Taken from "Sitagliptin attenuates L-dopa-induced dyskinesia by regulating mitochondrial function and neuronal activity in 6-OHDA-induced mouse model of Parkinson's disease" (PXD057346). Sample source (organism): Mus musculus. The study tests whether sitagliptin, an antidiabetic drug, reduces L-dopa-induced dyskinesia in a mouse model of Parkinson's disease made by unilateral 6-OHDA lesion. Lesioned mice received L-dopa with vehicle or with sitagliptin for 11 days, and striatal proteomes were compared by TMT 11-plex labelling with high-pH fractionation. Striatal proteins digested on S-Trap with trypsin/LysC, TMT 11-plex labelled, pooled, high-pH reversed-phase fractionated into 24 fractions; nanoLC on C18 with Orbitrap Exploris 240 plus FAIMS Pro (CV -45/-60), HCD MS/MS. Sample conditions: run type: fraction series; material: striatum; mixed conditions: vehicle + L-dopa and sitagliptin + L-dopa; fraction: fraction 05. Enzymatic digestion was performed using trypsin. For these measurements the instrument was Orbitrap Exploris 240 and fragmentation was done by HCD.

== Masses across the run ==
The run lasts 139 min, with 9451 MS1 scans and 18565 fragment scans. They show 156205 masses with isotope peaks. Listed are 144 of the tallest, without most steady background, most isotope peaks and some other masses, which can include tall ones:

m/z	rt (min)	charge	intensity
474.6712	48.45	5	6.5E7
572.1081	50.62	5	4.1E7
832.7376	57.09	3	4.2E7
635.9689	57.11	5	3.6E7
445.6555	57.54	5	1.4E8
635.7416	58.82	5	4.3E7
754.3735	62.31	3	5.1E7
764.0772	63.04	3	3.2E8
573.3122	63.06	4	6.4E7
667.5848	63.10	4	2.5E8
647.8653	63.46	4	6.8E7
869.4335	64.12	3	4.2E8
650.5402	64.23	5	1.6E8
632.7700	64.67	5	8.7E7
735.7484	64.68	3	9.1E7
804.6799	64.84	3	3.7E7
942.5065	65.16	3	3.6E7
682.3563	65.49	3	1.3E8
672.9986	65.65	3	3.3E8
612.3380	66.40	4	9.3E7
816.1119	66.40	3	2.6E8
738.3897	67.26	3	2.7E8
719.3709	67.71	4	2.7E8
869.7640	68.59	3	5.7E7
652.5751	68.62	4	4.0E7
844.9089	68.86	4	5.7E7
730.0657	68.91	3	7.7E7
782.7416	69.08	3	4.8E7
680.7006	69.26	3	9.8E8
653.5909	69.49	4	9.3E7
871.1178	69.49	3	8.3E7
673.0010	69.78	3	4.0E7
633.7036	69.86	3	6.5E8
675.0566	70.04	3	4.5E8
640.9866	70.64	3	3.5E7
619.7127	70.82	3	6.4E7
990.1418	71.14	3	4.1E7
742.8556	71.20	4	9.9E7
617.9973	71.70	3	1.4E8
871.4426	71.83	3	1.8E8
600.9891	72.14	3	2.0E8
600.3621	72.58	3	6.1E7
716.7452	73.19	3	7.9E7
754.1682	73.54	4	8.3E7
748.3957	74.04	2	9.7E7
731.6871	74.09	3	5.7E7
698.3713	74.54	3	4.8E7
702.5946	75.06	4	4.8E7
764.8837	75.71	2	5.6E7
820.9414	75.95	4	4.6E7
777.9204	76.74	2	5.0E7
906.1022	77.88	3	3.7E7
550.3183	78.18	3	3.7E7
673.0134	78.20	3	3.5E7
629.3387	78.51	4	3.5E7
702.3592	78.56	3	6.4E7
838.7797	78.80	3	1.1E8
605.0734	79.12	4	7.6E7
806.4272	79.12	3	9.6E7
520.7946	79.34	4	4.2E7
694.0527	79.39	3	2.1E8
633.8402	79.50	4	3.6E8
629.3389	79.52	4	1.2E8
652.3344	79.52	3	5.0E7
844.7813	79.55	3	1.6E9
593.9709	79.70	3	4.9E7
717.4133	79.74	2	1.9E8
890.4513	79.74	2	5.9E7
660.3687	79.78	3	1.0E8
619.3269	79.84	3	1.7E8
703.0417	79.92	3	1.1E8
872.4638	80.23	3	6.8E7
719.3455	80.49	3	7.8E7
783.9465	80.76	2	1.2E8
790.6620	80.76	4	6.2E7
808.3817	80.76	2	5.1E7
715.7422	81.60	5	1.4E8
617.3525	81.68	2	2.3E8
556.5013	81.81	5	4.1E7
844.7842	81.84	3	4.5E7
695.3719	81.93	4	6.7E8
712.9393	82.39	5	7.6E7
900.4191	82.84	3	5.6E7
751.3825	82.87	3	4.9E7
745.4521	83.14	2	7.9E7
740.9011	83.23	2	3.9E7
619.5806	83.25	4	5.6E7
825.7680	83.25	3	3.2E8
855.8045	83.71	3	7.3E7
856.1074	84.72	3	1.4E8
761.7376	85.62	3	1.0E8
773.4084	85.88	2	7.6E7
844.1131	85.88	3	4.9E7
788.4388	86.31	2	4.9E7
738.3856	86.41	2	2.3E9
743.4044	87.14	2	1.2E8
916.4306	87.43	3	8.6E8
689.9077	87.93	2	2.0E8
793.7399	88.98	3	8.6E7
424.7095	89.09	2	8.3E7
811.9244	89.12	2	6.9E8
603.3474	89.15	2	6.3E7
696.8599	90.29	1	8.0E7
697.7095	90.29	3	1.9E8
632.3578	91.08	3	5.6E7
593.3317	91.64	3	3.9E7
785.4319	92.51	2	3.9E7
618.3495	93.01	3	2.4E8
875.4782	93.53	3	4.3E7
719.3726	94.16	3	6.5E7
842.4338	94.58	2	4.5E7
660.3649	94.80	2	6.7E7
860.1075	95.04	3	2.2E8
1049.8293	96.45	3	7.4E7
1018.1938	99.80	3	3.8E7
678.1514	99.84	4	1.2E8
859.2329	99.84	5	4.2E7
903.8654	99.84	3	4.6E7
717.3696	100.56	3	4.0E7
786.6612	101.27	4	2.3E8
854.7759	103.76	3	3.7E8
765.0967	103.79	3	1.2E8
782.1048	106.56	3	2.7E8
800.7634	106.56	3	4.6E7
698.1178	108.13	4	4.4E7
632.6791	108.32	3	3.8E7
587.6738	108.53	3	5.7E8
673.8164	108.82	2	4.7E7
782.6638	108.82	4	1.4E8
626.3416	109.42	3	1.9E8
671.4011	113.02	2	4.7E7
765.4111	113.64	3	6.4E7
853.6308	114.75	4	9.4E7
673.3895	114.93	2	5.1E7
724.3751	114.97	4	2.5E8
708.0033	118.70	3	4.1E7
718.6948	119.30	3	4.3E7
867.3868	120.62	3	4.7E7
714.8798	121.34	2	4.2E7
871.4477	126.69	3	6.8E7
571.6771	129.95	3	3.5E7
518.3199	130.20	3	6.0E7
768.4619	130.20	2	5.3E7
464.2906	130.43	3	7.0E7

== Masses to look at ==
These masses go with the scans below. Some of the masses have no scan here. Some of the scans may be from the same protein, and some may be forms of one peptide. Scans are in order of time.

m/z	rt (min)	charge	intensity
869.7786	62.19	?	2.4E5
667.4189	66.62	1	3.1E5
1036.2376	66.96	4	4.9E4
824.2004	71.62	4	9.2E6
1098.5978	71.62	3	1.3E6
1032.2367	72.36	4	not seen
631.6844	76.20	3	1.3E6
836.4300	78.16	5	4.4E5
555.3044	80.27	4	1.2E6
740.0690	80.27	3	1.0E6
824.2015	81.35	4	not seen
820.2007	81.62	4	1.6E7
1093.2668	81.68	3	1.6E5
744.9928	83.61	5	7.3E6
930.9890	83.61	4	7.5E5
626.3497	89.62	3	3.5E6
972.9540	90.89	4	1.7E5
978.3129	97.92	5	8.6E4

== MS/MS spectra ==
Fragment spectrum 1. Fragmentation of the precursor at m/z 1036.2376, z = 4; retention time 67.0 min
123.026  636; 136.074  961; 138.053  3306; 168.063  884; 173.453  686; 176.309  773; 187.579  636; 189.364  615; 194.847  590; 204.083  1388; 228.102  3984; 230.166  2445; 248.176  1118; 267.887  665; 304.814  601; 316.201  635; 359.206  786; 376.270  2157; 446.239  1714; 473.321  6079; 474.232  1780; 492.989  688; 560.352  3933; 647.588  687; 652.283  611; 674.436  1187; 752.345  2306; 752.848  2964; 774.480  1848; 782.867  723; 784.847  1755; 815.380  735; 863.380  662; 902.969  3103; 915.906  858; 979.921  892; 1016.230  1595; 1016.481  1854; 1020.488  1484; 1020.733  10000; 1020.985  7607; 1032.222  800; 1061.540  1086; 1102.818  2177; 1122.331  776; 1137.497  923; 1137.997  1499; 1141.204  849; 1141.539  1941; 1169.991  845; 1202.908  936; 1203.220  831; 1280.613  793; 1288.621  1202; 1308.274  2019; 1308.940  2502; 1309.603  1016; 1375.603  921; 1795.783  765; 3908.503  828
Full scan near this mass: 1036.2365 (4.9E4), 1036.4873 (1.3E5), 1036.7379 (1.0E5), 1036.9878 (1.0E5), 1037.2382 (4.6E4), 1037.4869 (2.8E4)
Annotated peaks:
376.270  y1+ +K[TMT6plex]
473.321  y2+ +P
560.352  y3+ +S
774.480  y5+ +TI
902.969  y15++
359.206  b1+ +[TMT6plex]-E
474.232  b2+ +D
446.239  a2+
136.074  immonium Y
230.166  whole tag
Rank 1: [TMT6plex]-EDM[Oxidation]TRSTELGSDYYELSDSRGSAQESLDTISPK[TMT6plex]
ID confidence: 0.60
Alternative assignments: something unlisted [0.40]

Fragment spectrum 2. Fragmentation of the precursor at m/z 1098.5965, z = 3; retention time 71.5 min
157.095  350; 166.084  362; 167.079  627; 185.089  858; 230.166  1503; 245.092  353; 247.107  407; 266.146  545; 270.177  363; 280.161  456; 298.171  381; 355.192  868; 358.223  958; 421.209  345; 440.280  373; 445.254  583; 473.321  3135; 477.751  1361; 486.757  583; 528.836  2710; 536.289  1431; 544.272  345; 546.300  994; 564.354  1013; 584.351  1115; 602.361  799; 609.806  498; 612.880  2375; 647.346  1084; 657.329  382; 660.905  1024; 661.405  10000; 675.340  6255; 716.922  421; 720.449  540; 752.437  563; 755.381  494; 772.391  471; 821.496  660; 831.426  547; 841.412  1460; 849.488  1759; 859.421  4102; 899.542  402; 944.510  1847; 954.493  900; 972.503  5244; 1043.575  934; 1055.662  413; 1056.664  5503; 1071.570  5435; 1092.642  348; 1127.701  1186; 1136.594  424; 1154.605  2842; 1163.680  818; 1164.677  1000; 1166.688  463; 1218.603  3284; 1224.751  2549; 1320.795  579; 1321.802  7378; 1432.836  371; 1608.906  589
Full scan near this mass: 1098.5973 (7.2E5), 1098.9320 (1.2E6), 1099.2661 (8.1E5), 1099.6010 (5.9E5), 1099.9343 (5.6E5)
Annotated peaks:
473.321  y2+ +PK[TMT6plex]
602.361  y3+ +E
1056.664  y5+ +PK[TMT6plex]
528.836  y5++
1127.701  y6+ +A
564.354  y6++
1224.751  y7+ +P
612.880  y7++
1321.802  y8+ +P
661.405  y8++
1608.906  y11+ +SAE
358.223  b1+ +[TMT6plex]-Q
445.254  b2+ +S
546.300  b3+ +T
675.340  b4+ +E
772.391  b5+ +P
859.421  b6+ +S
972.503  b7+ +I
1071.570  b8+ +V
1218.603  b9+ +M[Oxidation]
584.351  y3-H2O+
1432.836  y9-H2O+
716.922  y9-H2O++
752.437  y10-H2O++
657.329  b4-H2O+
841.412  b6-H2O+
954.493  b7-H2O+
1154.605  b9-CH4SO+
647.346  a4+
831.426  a6+
944.510  a7+
1043.575  a8+
157.095  PS-CO internal
167.079  PS-H2O internal
185.089  PS internal
245.092  M[Oxidation]P internal
247.107  VM[Oxidation] internal
266.146  PPA internal
280.161  PSI-H2O internal
298.171  PSI internal
355.192  PSIG internal
544.272  PSIVM[Oxidation] internal
720.449  PPAPK[TMT6plex] internal
849.488  PPAPK[TMT6plex]E internal
230.166  whole tag
Rank 1: [TMT6plex]-QSTEPSIVM[Oxidation]PSIGLSAEPPAPK[TMT6plex]EPK[TMT6plex]
ID confidence: 0.99

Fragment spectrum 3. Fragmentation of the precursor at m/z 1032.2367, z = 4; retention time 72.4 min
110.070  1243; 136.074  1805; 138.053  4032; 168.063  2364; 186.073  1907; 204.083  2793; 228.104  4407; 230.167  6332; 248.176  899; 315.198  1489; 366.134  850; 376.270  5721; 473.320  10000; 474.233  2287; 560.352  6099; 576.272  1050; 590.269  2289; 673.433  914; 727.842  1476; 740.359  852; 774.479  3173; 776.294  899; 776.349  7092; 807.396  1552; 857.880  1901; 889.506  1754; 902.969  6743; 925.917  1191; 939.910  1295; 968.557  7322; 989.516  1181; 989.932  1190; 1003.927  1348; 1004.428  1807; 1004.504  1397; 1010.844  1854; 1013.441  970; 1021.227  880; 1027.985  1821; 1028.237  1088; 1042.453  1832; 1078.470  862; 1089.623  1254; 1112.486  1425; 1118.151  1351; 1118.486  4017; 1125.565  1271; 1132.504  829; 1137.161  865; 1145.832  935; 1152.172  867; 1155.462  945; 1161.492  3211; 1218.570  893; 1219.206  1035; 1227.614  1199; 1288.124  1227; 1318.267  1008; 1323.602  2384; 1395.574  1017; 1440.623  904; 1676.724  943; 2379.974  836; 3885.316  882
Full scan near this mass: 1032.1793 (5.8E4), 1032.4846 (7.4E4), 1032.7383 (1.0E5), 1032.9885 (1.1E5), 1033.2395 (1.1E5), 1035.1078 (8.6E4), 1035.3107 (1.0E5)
Annotated peaks:
376.270  y1+ +K[TMT6plex]
473.320  y2+ +P
560.352  y3+ +S
673.433  y4+ +I
774.479  y5+ +T
889.506  y6+ +D
1089.623  y8+ +SL
902.969  y15++
1288.124  y21++
474.233  b2+ +[TMT6plex]-ED
590.269  b8++
776.349  b12++
857.880  b13++ +Y
1003.927  b15++ +YE
1161.492  b18++ +LSD
1676.724  b28++
1118.151  b28+++
1027.985  precursor-NH3++++
136.074  immonium Y
230.167  whole tag
1004.428  b15++ 13C
1028.237  precursor-NH3++++ 13C
1118.486  b28+++ 13C
Rank 1: [TMT6plex]-EDMTRSTELGSDYYELSDSRGSAQESLDTISPK[TMT6plex]
ID confidence: 0.90

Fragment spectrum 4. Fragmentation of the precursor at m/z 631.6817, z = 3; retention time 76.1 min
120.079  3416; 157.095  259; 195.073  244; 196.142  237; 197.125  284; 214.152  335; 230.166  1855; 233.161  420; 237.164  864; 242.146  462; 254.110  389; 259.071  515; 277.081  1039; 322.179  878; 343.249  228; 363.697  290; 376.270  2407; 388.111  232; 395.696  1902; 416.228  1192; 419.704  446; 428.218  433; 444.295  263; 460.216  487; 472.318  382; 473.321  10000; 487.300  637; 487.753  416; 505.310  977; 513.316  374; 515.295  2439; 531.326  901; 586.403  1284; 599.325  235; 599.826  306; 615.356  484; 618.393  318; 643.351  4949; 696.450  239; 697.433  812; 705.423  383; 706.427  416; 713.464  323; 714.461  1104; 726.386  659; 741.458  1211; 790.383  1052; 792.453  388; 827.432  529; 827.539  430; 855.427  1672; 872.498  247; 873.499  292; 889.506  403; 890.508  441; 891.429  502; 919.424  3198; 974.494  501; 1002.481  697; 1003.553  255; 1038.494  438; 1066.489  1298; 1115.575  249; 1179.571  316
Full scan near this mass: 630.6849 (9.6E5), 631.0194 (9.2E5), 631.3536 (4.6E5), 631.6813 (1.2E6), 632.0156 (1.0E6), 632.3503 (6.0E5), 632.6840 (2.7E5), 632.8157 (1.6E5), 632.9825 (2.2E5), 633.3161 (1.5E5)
Annotated peaks:
376.270  y1+ +K[TMT6plex]
473.321  y2+ +P
237.164  y2++
586.403  y3+ +L
714.461  y4+ +Q
827.539  y5+ +I
416.228  b2+ +[TMT6plex]-GE
515.295  b3+ +V
643.351  b4+ +Q
790.383  b5+ +M[Oxidation]
919.424  b6+ +E
1066.489  b7+ +F
1179.571  b8+ +I
696.450  y4-H2O+
697.433  y4-NH3+
726.386  b5-CH4SO+
855.427  b6-CH4SO+
1115.575  b8-CH4SO+
487.300  a3+
615.356  a4+
891.429  a6+
1038.494  a7+
214.152  IQ-CO internal
242.146  IQ internal
259.071  M[Oxidation]E-H2O internal
277.081  M[Oxidation]E internal
120.079  immonium F
230.166  whole tag
Rank 1: [TMT6plex]-GEVQM[Oxidation]EFIQLPK[TMT6plex]
ID confidence: 0.99

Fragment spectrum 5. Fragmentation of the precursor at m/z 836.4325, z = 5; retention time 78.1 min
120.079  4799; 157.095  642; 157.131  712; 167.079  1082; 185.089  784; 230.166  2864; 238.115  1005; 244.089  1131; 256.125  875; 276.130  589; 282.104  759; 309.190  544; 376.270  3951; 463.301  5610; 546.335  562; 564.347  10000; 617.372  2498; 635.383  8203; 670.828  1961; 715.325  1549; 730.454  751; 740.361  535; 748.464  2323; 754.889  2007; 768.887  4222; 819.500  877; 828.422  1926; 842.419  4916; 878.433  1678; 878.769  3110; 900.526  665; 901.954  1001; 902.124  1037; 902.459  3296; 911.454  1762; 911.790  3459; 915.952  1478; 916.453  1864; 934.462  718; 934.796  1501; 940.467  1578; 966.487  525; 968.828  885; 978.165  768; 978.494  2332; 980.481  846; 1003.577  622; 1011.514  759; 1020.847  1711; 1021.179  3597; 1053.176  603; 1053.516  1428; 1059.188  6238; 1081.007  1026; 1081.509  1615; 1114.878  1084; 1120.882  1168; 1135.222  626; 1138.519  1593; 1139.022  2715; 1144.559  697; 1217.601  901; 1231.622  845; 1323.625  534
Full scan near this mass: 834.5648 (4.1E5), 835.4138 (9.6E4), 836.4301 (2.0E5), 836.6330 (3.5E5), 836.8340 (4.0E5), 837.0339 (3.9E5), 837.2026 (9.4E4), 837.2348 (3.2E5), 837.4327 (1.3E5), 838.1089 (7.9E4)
Annotated peaks:
376.270  y1+ +K[TMT6plex]
463.301  y2+ +S
564.347  y3+ +T
635.383  y4+ +A
748.464  y5+ +L
819.500  y6+ +A
1003.577  y8+ +PS
244.089  b2+ +NE
715.325  b6+
670.828  b12++
768.887  b14++ +PV
842.419  b15++ +F
915.952  b16++ +F
1081.007  b19++ +QSD
1138.519  b20++ +D
878.433  b21+++ +K[TMT6plex]
911.454  b22+++ +V
940.467  b23+++ +S
978.165  b24+++ +L
1020.847  b25+++ +Q
1059.188  b26+++ +D
546.335  y3-H2O+
617.372  y4-H2O+
309.190  y4-H2O++
730.454  y5-H2O+
1323.625  b12-NH3+
157.095  PS-CO internal
167.079  PS-H2O internal
185.089  PS internal
238.115  PSA-H2O internal
256.125  PSA internal
276.130  FQ internal
120.079  immonium F
230.166  whole tag
878.769  b21+++ 13C
911.790  b22+++ 13C
916.453  b16++ 13C
978.494  b24+++ 13C
1021.179  b25+++ 13C
1081.509  b19++ 13C
1139.022  b20++ 13C
Rank 1: NERVSEGPRPFAPVFFQSDDK[TMT6plex]VSLQDPSALATSK[TMT6plex]
ID confidence: 0.99

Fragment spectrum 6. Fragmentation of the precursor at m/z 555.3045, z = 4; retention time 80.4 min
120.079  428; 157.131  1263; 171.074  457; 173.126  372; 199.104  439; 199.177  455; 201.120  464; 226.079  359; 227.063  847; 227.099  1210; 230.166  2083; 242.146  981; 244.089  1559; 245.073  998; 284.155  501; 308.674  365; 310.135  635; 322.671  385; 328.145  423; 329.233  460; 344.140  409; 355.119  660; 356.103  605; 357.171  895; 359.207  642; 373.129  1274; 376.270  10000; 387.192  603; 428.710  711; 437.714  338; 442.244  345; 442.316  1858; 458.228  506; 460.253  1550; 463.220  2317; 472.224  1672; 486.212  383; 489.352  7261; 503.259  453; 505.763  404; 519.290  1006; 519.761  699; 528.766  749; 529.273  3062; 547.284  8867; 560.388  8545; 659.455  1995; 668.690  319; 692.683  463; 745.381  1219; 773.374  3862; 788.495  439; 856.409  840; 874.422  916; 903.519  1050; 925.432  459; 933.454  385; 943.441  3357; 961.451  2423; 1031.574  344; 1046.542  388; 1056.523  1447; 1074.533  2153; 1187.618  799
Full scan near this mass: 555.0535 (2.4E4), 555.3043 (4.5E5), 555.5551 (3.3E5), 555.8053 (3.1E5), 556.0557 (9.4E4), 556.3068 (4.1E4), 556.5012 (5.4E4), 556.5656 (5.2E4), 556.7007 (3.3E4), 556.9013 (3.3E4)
Annotated peaks:
376.270  y1+ +K[TMT6plex]
489.352  y2+ +L
560.388  y3+ +A
659.455  y4+ +V
788.495  y5+ +E
903.519  y6+ +D
1031.574  y7+ +Q
359.207  b1+ +[TMT6plex]-E
460.253  b2+ +T
547.284  b3+ +S
773.374  b5+ +PE
874.422  b6+ +T
961.451  b7+ +S
1074.533  b8+ +L
1187.618  b9+ +I
442.244  b2-H2O+
529.273  b3-H2O+
856.409  b6-H2O+
943.441  b7-H2O+
1056.523  b8-H2O+
519.290  a3+
745.381  a5+
933.454  a7+
1046.542  a8+
173.126  SL-CO internal
199.104  PE-CO internal
201.120  SL internal
227.063  DE-H2O internal
227.099  PE internal
242.146  IQ internal
244.089  QD internal
245.073  DE internal
310.135  PET-H2O internal
328.145  PET internal
344.140  DEV internal
355.119  QDE-H2O internal
357.171  IQD internal
373.129  QDE internal
486.212  IQDE internal
230.166  whole tag
Rank 1: [TMT6plex]-ETSPETSLIQDEVALK[TMT6plex]
ID confidence: 0.99

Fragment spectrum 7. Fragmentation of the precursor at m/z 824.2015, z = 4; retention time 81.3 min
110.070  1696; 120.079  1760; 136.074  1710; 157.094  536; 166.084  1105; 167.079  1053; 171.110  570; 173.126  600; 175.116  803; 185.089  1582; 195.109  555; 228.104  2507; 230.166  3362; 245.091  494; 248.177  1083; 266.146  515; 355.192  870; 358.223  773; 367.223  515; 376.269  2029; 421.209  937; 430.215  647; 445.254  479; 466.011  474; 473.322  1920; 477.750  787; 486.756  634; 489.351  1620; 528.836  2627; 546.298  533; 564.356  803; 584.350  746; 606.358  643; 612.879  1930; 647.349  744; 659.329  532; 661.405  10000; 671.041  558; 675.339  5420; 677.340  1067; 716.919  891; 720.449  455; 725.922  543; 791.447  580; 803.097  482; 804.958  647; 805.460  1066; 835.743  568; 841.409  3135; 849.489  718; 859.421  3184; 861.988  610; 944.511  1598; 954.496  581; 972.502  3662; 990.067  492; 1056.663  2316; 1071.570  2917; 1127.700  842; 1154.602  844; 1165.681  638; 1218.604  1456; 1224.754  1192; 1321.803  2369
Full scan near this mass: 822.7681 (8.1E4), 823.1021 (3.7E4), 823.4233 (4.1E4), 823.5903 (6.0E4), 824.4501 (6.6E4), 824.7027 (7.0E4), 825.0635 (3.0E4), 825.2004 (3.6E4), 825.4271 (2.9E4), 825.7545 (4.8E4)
The same neutral mass as scan 2, at another charge, but 10 min later. Shared peaks include that scan's y5+, y5++, y6+, y6++, y7+, y7++, y8+ and y8++.
Annotated peaks:
376.269  y1+ +K[TMT6plex]
473.322  y2+ +P
1056.663  y5+ +PK[TMT6plex]E
528.836  y5++
1127.700  y6+ +A
564.356  y6++
1224.754  y7+ +P
612.879  y7++
1321.803  y8+ +P
661.405  y8++
725.922  y9++ +E
804.958  y11++ +SA
990.067  y15++
358.223  b1+ +[TMT6plex]-Q
445.254  b2+ +S
546.298  b3+ +T
675.339  b4+ +E
859.421  b6+ +PS
972.502  b7+ +I
1071.570  b8+ +V
1218.604  b9+ +M[Oxidation]
584.350  y3-H2O+
716.919  y9-H2O++
841.409  b6-H2O+
954.496  b7-H2O+
1154.602  b9-CH4SO+
647.349  a4+
944.511  a7+
157.094  PS-CO internal
167.079  PS-H2O internal
171.110  IG internal
185.089  PS internal
195.109  PP internal
245.091  M[Oxidation]P internal
266.146  PPA internal
355.192  PSIG internal
720.449  PPAPK[TMT6plex] internal
849.489  PPAPK[TMT6plex]E internal
230.166  whole tag
805.460  y11++ 13C
Rank 1: [TMT6plex]-QSTEPSIVM[Oxidation]PSIGLSAEPPAPK[TMT6plex]EPK[TMT6plex]
ID confidence: 0.99

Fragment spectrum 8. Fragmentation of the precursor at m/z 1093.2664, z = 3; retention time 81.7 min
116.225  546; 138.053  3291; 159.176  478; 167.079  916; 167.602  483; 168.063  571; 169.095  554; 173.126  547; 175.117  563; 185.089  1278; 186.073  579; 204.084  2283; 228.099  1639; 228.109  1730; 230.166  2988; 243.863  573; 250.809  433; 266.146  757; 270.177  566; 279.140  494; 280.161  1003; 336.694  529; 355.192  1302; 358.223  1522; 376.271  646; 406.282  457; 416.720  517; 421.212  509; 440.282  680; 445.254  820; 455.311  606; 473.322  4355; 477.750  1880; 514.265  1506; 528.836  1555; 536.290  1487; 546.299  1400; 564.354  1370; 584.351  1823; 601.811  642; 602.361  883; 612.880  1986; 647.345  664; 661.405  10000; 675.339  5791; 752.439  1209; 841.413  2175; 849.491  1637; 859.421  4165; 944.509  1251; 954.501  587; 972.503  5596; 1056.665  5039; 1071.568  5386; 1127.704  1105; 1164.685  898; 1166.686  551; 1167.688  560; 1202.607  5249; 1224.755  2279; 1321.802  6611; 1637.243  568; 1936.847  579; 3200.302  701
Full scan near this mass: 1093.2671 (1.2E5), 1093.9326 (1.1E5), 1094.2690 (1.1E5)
Relative to scan 2, the neutral mass is about 15.99 Da lighter. The peaks in common include scan 2's y5+, y5++, y6+, y6++, y7+, y7++, y8+ and y8++. Shifted by that mass: that scan's b9+ to 1202.607.
Annotated peaks:
376.271  y1+ +K[TMT6plex]
473.322  y2+ +P
602.361  y3+ +E
1056.665  y5+ +PK[TMT6plex]
528.836  y5++
1127.704  y6+ +A
564.354  y6++
1224.755  y7+ +P
612.880  y7++
1321.802  y8+ +P
661.405  y8++
358.223  b1+ +[TMT6plex]-Q
445.254  b2+ +S
546.299  b3+ +T
675.339  b4+ +E
859.421  b6+ +PS
972.503  b7+ +I
1071.568  b8+ +V
1202.607  b9+ +M
455.311  y2-H2O+
584.351  y3-H2O+
752.439  y10-H2O++
841.413  b6-H2O+
954.501  b7-H2O+
647.345  a4+
944.509  a7+
167.079  PS-H2O internal
169.095  PA internal
185.089  PS internal
266.146  PPA internal
355.192  PSIG internal
849.491  PPAPK[TMT6plex]E internal
230.166  whole tag
Rank 1: [TMT6plex]-QSTEPSIVMPSIGLSAEPPAPK[TMT6plex]EPK[TMT6plex]
ID confidence: 0.99

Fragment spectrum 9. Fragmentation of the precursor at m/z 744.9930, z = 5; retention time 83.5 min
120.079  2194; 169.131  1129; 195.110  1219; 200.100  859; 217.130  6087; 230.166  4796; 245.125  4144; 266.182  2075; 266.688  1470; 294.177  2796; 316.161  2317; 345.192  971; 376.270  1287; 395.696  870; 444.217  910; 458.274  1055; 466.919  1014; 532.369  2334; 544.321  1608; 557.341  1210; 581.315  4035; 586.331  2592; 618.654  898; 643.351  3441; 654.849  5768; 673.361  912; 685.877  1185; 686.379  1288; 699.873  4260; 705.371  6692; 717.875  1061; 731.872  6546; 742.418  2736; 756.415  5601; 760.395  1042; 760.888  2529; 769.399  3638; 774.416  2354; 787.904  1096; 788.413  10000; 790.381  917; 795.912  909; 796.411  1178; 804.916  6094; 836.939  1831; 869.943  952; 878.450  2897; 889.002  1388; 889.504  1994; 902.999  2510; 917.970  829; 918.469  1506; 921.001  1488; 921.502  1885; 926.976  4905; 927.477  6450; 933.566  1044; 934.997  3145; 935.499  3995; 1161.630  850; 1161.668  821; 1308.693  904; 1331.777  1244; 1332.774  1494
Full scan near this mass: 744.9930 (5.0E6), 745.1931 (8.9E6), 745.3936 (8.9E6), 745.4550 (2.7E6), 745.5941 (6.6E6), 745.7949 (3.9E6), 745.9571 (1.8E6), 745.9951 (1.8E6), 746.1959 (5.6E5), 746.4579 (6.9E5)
Annotated peaks:
376.270  y1+ +K[TMT6plex]
532.369  y2+ +R
266.688  y2++
1161.630  y8+
581.315  y8++
1308.693  y9+ +F
654.849  y9++
705.371  y10++ +T
769.399  y11++ +Q
804.916  y12++ +A
878.450  y13++ +F
926.976  y14++ +P
345.192  b1+ +[TMT6plex]-D
458.274  b2+ +L
586.331  b3+ +Q
643.351  b4+ +G
790.381  b5+ +M[Oxidation]
731.872  b9++
788.413  b10++ +L
836.939  b11++ +P
934.997  b13++ +PV
760.395  y11-H2O++
760.888  y11-NH3++
795.912  y12-H2O++
796.411  y12-NH3++
869.943  y13-NH3++
917.970  y14-H2O++
918.469  y14-NH3++
195.110  PP internal
200.100  AQ internal
217.130  PF-CO internal
245.125  PF internal
294.177  PPV internal
316.161  PFA internal
444.217  PFAQ internal
544.321  GEK[TMT6plex] internal
673.361  EGEK[TMT6plex] internal
120.079  immonium F
230.166  whole tag
927.477  y14++ 13C
935.499  b13++ 13C
Rank 1: [TMT6plex]-DLQGM[Oxidation]EGEK[TMT6plex]LPPVPFAQTFGTNLEDRK[TMT6plex]
ID confidence: 0.99

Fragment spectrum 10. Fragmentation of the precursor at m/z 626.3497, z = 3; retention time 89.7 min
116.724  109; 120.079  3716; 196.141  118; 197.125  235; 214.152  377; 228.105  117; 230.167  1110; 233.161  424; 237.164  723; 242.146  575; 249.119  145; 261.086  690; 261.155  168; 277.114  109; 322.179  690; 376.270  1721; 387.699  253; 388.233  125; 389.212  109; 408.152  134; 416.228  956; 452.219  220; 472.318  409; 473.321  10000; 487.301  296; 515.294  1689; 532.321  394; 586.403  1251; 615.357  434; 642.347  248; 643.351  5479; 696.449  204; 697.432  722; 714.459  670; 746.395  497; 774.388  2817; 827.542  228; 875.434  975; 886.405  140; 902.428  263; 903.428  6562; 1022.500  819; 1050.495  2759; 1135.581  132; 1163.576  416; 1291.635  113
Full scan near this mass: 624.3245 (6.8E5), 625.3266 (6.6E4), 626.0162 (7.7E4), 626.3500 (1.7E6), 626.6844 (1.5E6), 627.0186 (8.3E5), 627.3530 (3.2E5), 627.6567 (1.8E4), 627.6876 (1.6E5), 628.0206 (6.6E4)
Relative to scan 4, this peptide measures about 16.00 Da lighter. Shared peaks include that scan's b3+, b4+, y1+, y2+, y2++, y3+, y4+ and y5+. Shifted by that mass: scan 4's b5+ to 774.388, b6+ to 903.428, b7+ to 1050.495, b8+ to 1163.576.
Annotated peaks:
376.270  y1+ +K[TMT6plex]
473.321  y2+ +P
237.164  y2++
586.403  y3+ +L
714.459  y4+ +Q
827.542  y5+ +I
416.228  b2+ +[TMT6plex]-GE
515.294  b3+ +V
643.351  b4+ +Q
774.388  b5+ +M
903.428  b6+ +E
1050.495  b7+ +F
1163.576  b8+ +I
1291.635  b9+ +Q
696.449  y4-H2O+
697.432  y4-NH3+
886.405  b6-NH3+
388.233  a2+
487.301  a3+
615.357  a4+
746.395  a5+
875.434  a6+
1022.500  a7+
1135.581  a8+
214.152  IQ-CO internal
233.161  FI-CO internal
242.146  IQ internal
249.119  EF-CO internal
261.086  ME internal
261.155  FI internal
277.114  EF internal
389.212  FIQ internal
408.152  MEF internal
120.079  immonium F
230.167  whole tag
Rank 1: [TMT6plex]-GEVQMEFIQLPK[TMT6plex]
ID confidence: 0.99

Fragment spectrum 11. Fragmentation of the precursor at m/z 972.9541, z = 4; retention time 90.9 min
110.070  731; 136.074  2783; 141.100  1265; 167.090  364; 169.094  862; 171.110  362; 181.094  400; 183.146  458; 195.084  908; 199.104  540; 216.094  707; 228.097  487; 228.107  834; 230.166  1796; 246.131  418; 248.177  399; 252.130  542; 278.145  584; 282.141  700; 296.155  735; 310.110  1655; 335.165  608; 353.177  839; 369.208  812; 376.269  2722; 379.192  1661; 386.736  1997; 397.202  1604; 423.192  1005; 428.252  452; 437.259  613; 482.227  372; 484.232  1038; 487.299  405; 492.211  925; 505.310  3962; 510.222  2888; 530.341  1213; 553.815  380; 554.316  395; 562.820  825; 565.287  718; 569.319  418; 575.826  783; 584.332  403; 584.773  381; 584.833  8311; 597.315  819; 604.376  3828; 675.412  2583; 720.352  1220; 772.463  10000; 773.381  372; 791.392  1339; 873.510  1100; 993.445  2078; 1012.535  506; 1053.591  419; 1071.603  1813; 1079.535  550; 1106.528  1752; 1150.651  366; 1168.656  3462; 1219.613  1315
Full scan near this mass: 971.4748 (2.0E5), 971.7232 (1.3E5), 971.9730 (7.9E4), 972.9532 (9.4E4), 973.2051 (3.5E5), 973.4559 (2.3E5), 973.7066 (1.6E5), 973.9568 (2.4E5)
Annotated peaks:
376.269  y1+ +K[TMT6plex]
505.310  y2+ +E
604.376  y3+ +V
675.412  y4+ +A
772.463  y5+ +P
386.736  y5++
873.510  y6+ +T
437.259  y6++
1071.603  y8+ +PT
1168.656  y9+ +P
584.833  y9++
195.084  b2+ +GH
310.110  b3+ +D
423.192  b4+ +L
510.222  b5+ +S
720.352  b7+ +PL
791.392  b8+ +A
993.445  b10+ +SD
1106.528  b11+ +I
1219.613  b12+ +L
487.299  y2-H2O+
428.252  y6-H2O++
1053.591  y8-H2O+
1150.651  y9-H2O+
575.826  y9-H2O++
492.211  b5-H2O+
773.381  b8-H2O+
167.090  a2+
482.227  a5+
141.100  PA-CO internal
169.094  PA internal
171.110  AV internal
181.094  PT-H2O internal
199.104  PT internal
216.094  TN internal
278.145  PPT-H2O internal
296.155  PPT internal
369.208  SPLA internal
397.202  PPTT internal
484.232  PLASD internal
565.287  PPTTPA internal
597.315  PLASDI internal
110.070  immonium H
136.074  immonium Y
230.166  whole tag
Rank 1: GHDLSPLASDILTNTSGSM[Oxidation]DEGDDYLPPTTPAVEK[TMT6plex]
ID confidence: 0.90

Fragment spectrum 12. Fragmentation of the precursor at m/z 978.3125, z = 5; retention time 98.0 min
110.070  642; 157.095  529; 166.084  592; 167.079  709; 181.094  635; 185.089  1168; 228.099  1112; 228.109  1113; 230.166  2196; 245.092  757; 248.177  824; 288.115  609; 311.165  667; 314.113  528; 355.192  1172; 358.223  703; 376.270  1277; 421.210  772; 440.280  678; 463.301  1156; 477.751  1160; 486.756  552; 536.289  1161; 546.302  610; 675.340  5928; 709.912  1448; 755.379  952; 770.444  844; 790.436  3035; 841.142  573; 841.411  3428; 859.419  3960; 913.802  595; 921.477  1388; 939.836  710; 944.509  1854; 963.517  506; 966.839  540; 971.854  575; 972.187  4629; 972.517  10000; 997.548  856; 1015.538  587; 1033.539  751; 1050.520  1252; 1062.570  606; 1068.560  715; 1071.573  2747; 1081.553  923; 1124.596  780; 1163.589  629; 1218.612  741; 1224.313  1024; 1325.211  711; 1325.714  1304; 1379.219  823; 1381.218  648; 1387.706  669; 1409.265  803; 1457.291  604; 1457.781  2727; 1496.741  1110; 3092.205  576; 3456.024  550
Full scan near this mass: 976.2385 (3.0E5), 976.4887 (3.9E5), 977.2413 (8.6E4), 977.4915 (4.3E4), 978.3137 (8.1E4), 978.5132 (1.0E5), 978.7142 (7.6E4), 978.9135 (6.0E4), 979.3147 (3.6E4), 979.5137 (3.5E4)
Annotated peaks:
376.270  y1+ +K[TMT6plex]
463.301  y2+ +S
790.436  y5+ +PTE
921.477  y6+ +M
1050.520  y7+ +E
1163.589  y8+ +I
1496.741  y10+ +WF
1033.539  y13++ +PK[TMT6plex]D
1325.211  y16++ +PK[TMT6plex]E
1409.265  y18++ +PA
939.836  y18+++
1457.781  y19++ +P
972.187  y19+++
1124.596  y24+++
358.223  b1+ +[TMT6plex]-Q
546.302  b3+ +ST
675.340  b4+ +E
859.419  b6+ +PS
1071.573  b8+ +IV
1218.612  b9+ +M[Oxidation]
841.411  b6-H2O+
157.095  PS-CO internal
167.079  PS-H2O internal
185.089  PS internal
245.092  M[Oxidation]P internal
288.115  SAE internal
355.192  PSIG internal
230.166  whole tag
972.517  y19+++ 13C
1325.714  y16++ 13C
Rank 1: [TMT6plex]-QSTEPSIVM[Oxidation]PSIGLSAEPPAPK[TMT6plex]EPK[TMT6plex]DWFIEMPTESK[TMT6plex] picked at isotope +1
ID confidence: 0.99

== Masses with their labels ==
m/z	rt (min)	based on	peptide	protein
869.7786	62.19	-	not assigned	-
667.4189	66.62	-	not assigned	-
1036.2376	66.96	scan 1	[TMT6plex]-EDM[Oxidation]TRSTELGSDYYELSDSRGSAQESLDTISPK[TMT6plex] (uncertain)	Map2, if the peptide is right
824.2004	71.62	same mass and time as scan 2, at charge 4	[TMT6plex]-QSTEPSIVM[Oxidation]PSIGLSAEPPAPK[TMT6plex]EPK[TMT6plex]	Map2
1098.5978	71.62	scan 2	[TMT6plex]-QSTEPSIVM[Oxidation]PSIGLSAEPPAPK[TMT6plex]EPK[TMT6plex]	Map2
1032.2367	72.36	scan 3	[TMT6plex]-EDMTRSTELGSDYYELSDSRGSAQESLDTISPK[TMT6plex]	Map2
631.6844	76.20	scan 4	[TMT6plex]-GEVQM[Oxidation]EFIQLPK[TMT6plex]	Map2
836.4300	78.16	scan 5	NERVSEGPRPFAPVFFQSDDK[TMT6plex]VSLQDPSALATSK[TMT6plex]	Map2
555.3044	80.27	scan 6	[TMT6plex]-ETSPETSLIQDEVALK[TMT6plex]	Map2
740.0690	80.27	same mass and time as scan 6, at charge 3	[TMT6plex]-ETSPETSLIQDEVALK[TMT6plex]	Map2
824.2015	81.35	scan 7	[TMT6plex]-QSTEPSIVM[Oxidation]PSIGLSAEPPAPK[TMT6plex]EPK[TMT6plex]	Map2
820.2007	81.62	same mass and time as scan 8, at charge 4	[TMT6plex]-QSTEPSIVMPSIGLSAEPPAPK[TMT6plex]EPK[TMT6plex]	Map2
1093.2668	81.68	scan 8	[TMT6plex]-QSTEPSIVMPSIGLSAEPPAPK[TMT6plex]EPK[TMT6plex]	Map2
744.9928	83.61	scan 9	[TMT6plex]-DLQGM[Oxidation]EGEK[TMT6plex]LPPVPFAQTFGTNLEDRK[TMT6plex]	Map2
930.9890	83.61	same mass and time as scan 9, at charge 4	[TMT6plex]-DLQGM[Oxidation]EGEK[TMT6plex]LPPVPFAQTFGTNLEDRK[TMT6plex]	Map2
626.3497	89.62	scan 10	[TMT6plex]-GEVQMEFIQLPK[TMT6plex]	Map2
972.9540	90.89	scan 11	GHDLSPLASDILTNTSGSM[Oxidation]DEGDDYLPPTTPAVEK[TMT6plex]	Map2
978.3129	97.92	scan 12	[TMT6plex]-QSTEPSIVM[Oxidation]PSIGLSAEPPAPK[TMT6plex]EPK[TMT6plex]DWFIEMPTESK[TMT6plex] picked at isotope +1	Map2

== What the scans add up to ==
- Scans 2, 3, 4, 5, 6, 7, 8, 9, 10, 11 and 12: 8 peptides of Microtubule-associated protein 2 (Map2, P20357). These scans cover residues 210-272, 329-362, 578-610, 722-756, 1159-1174 and 1196-1207 of its 1828 residues. Scan 1 may belong here too.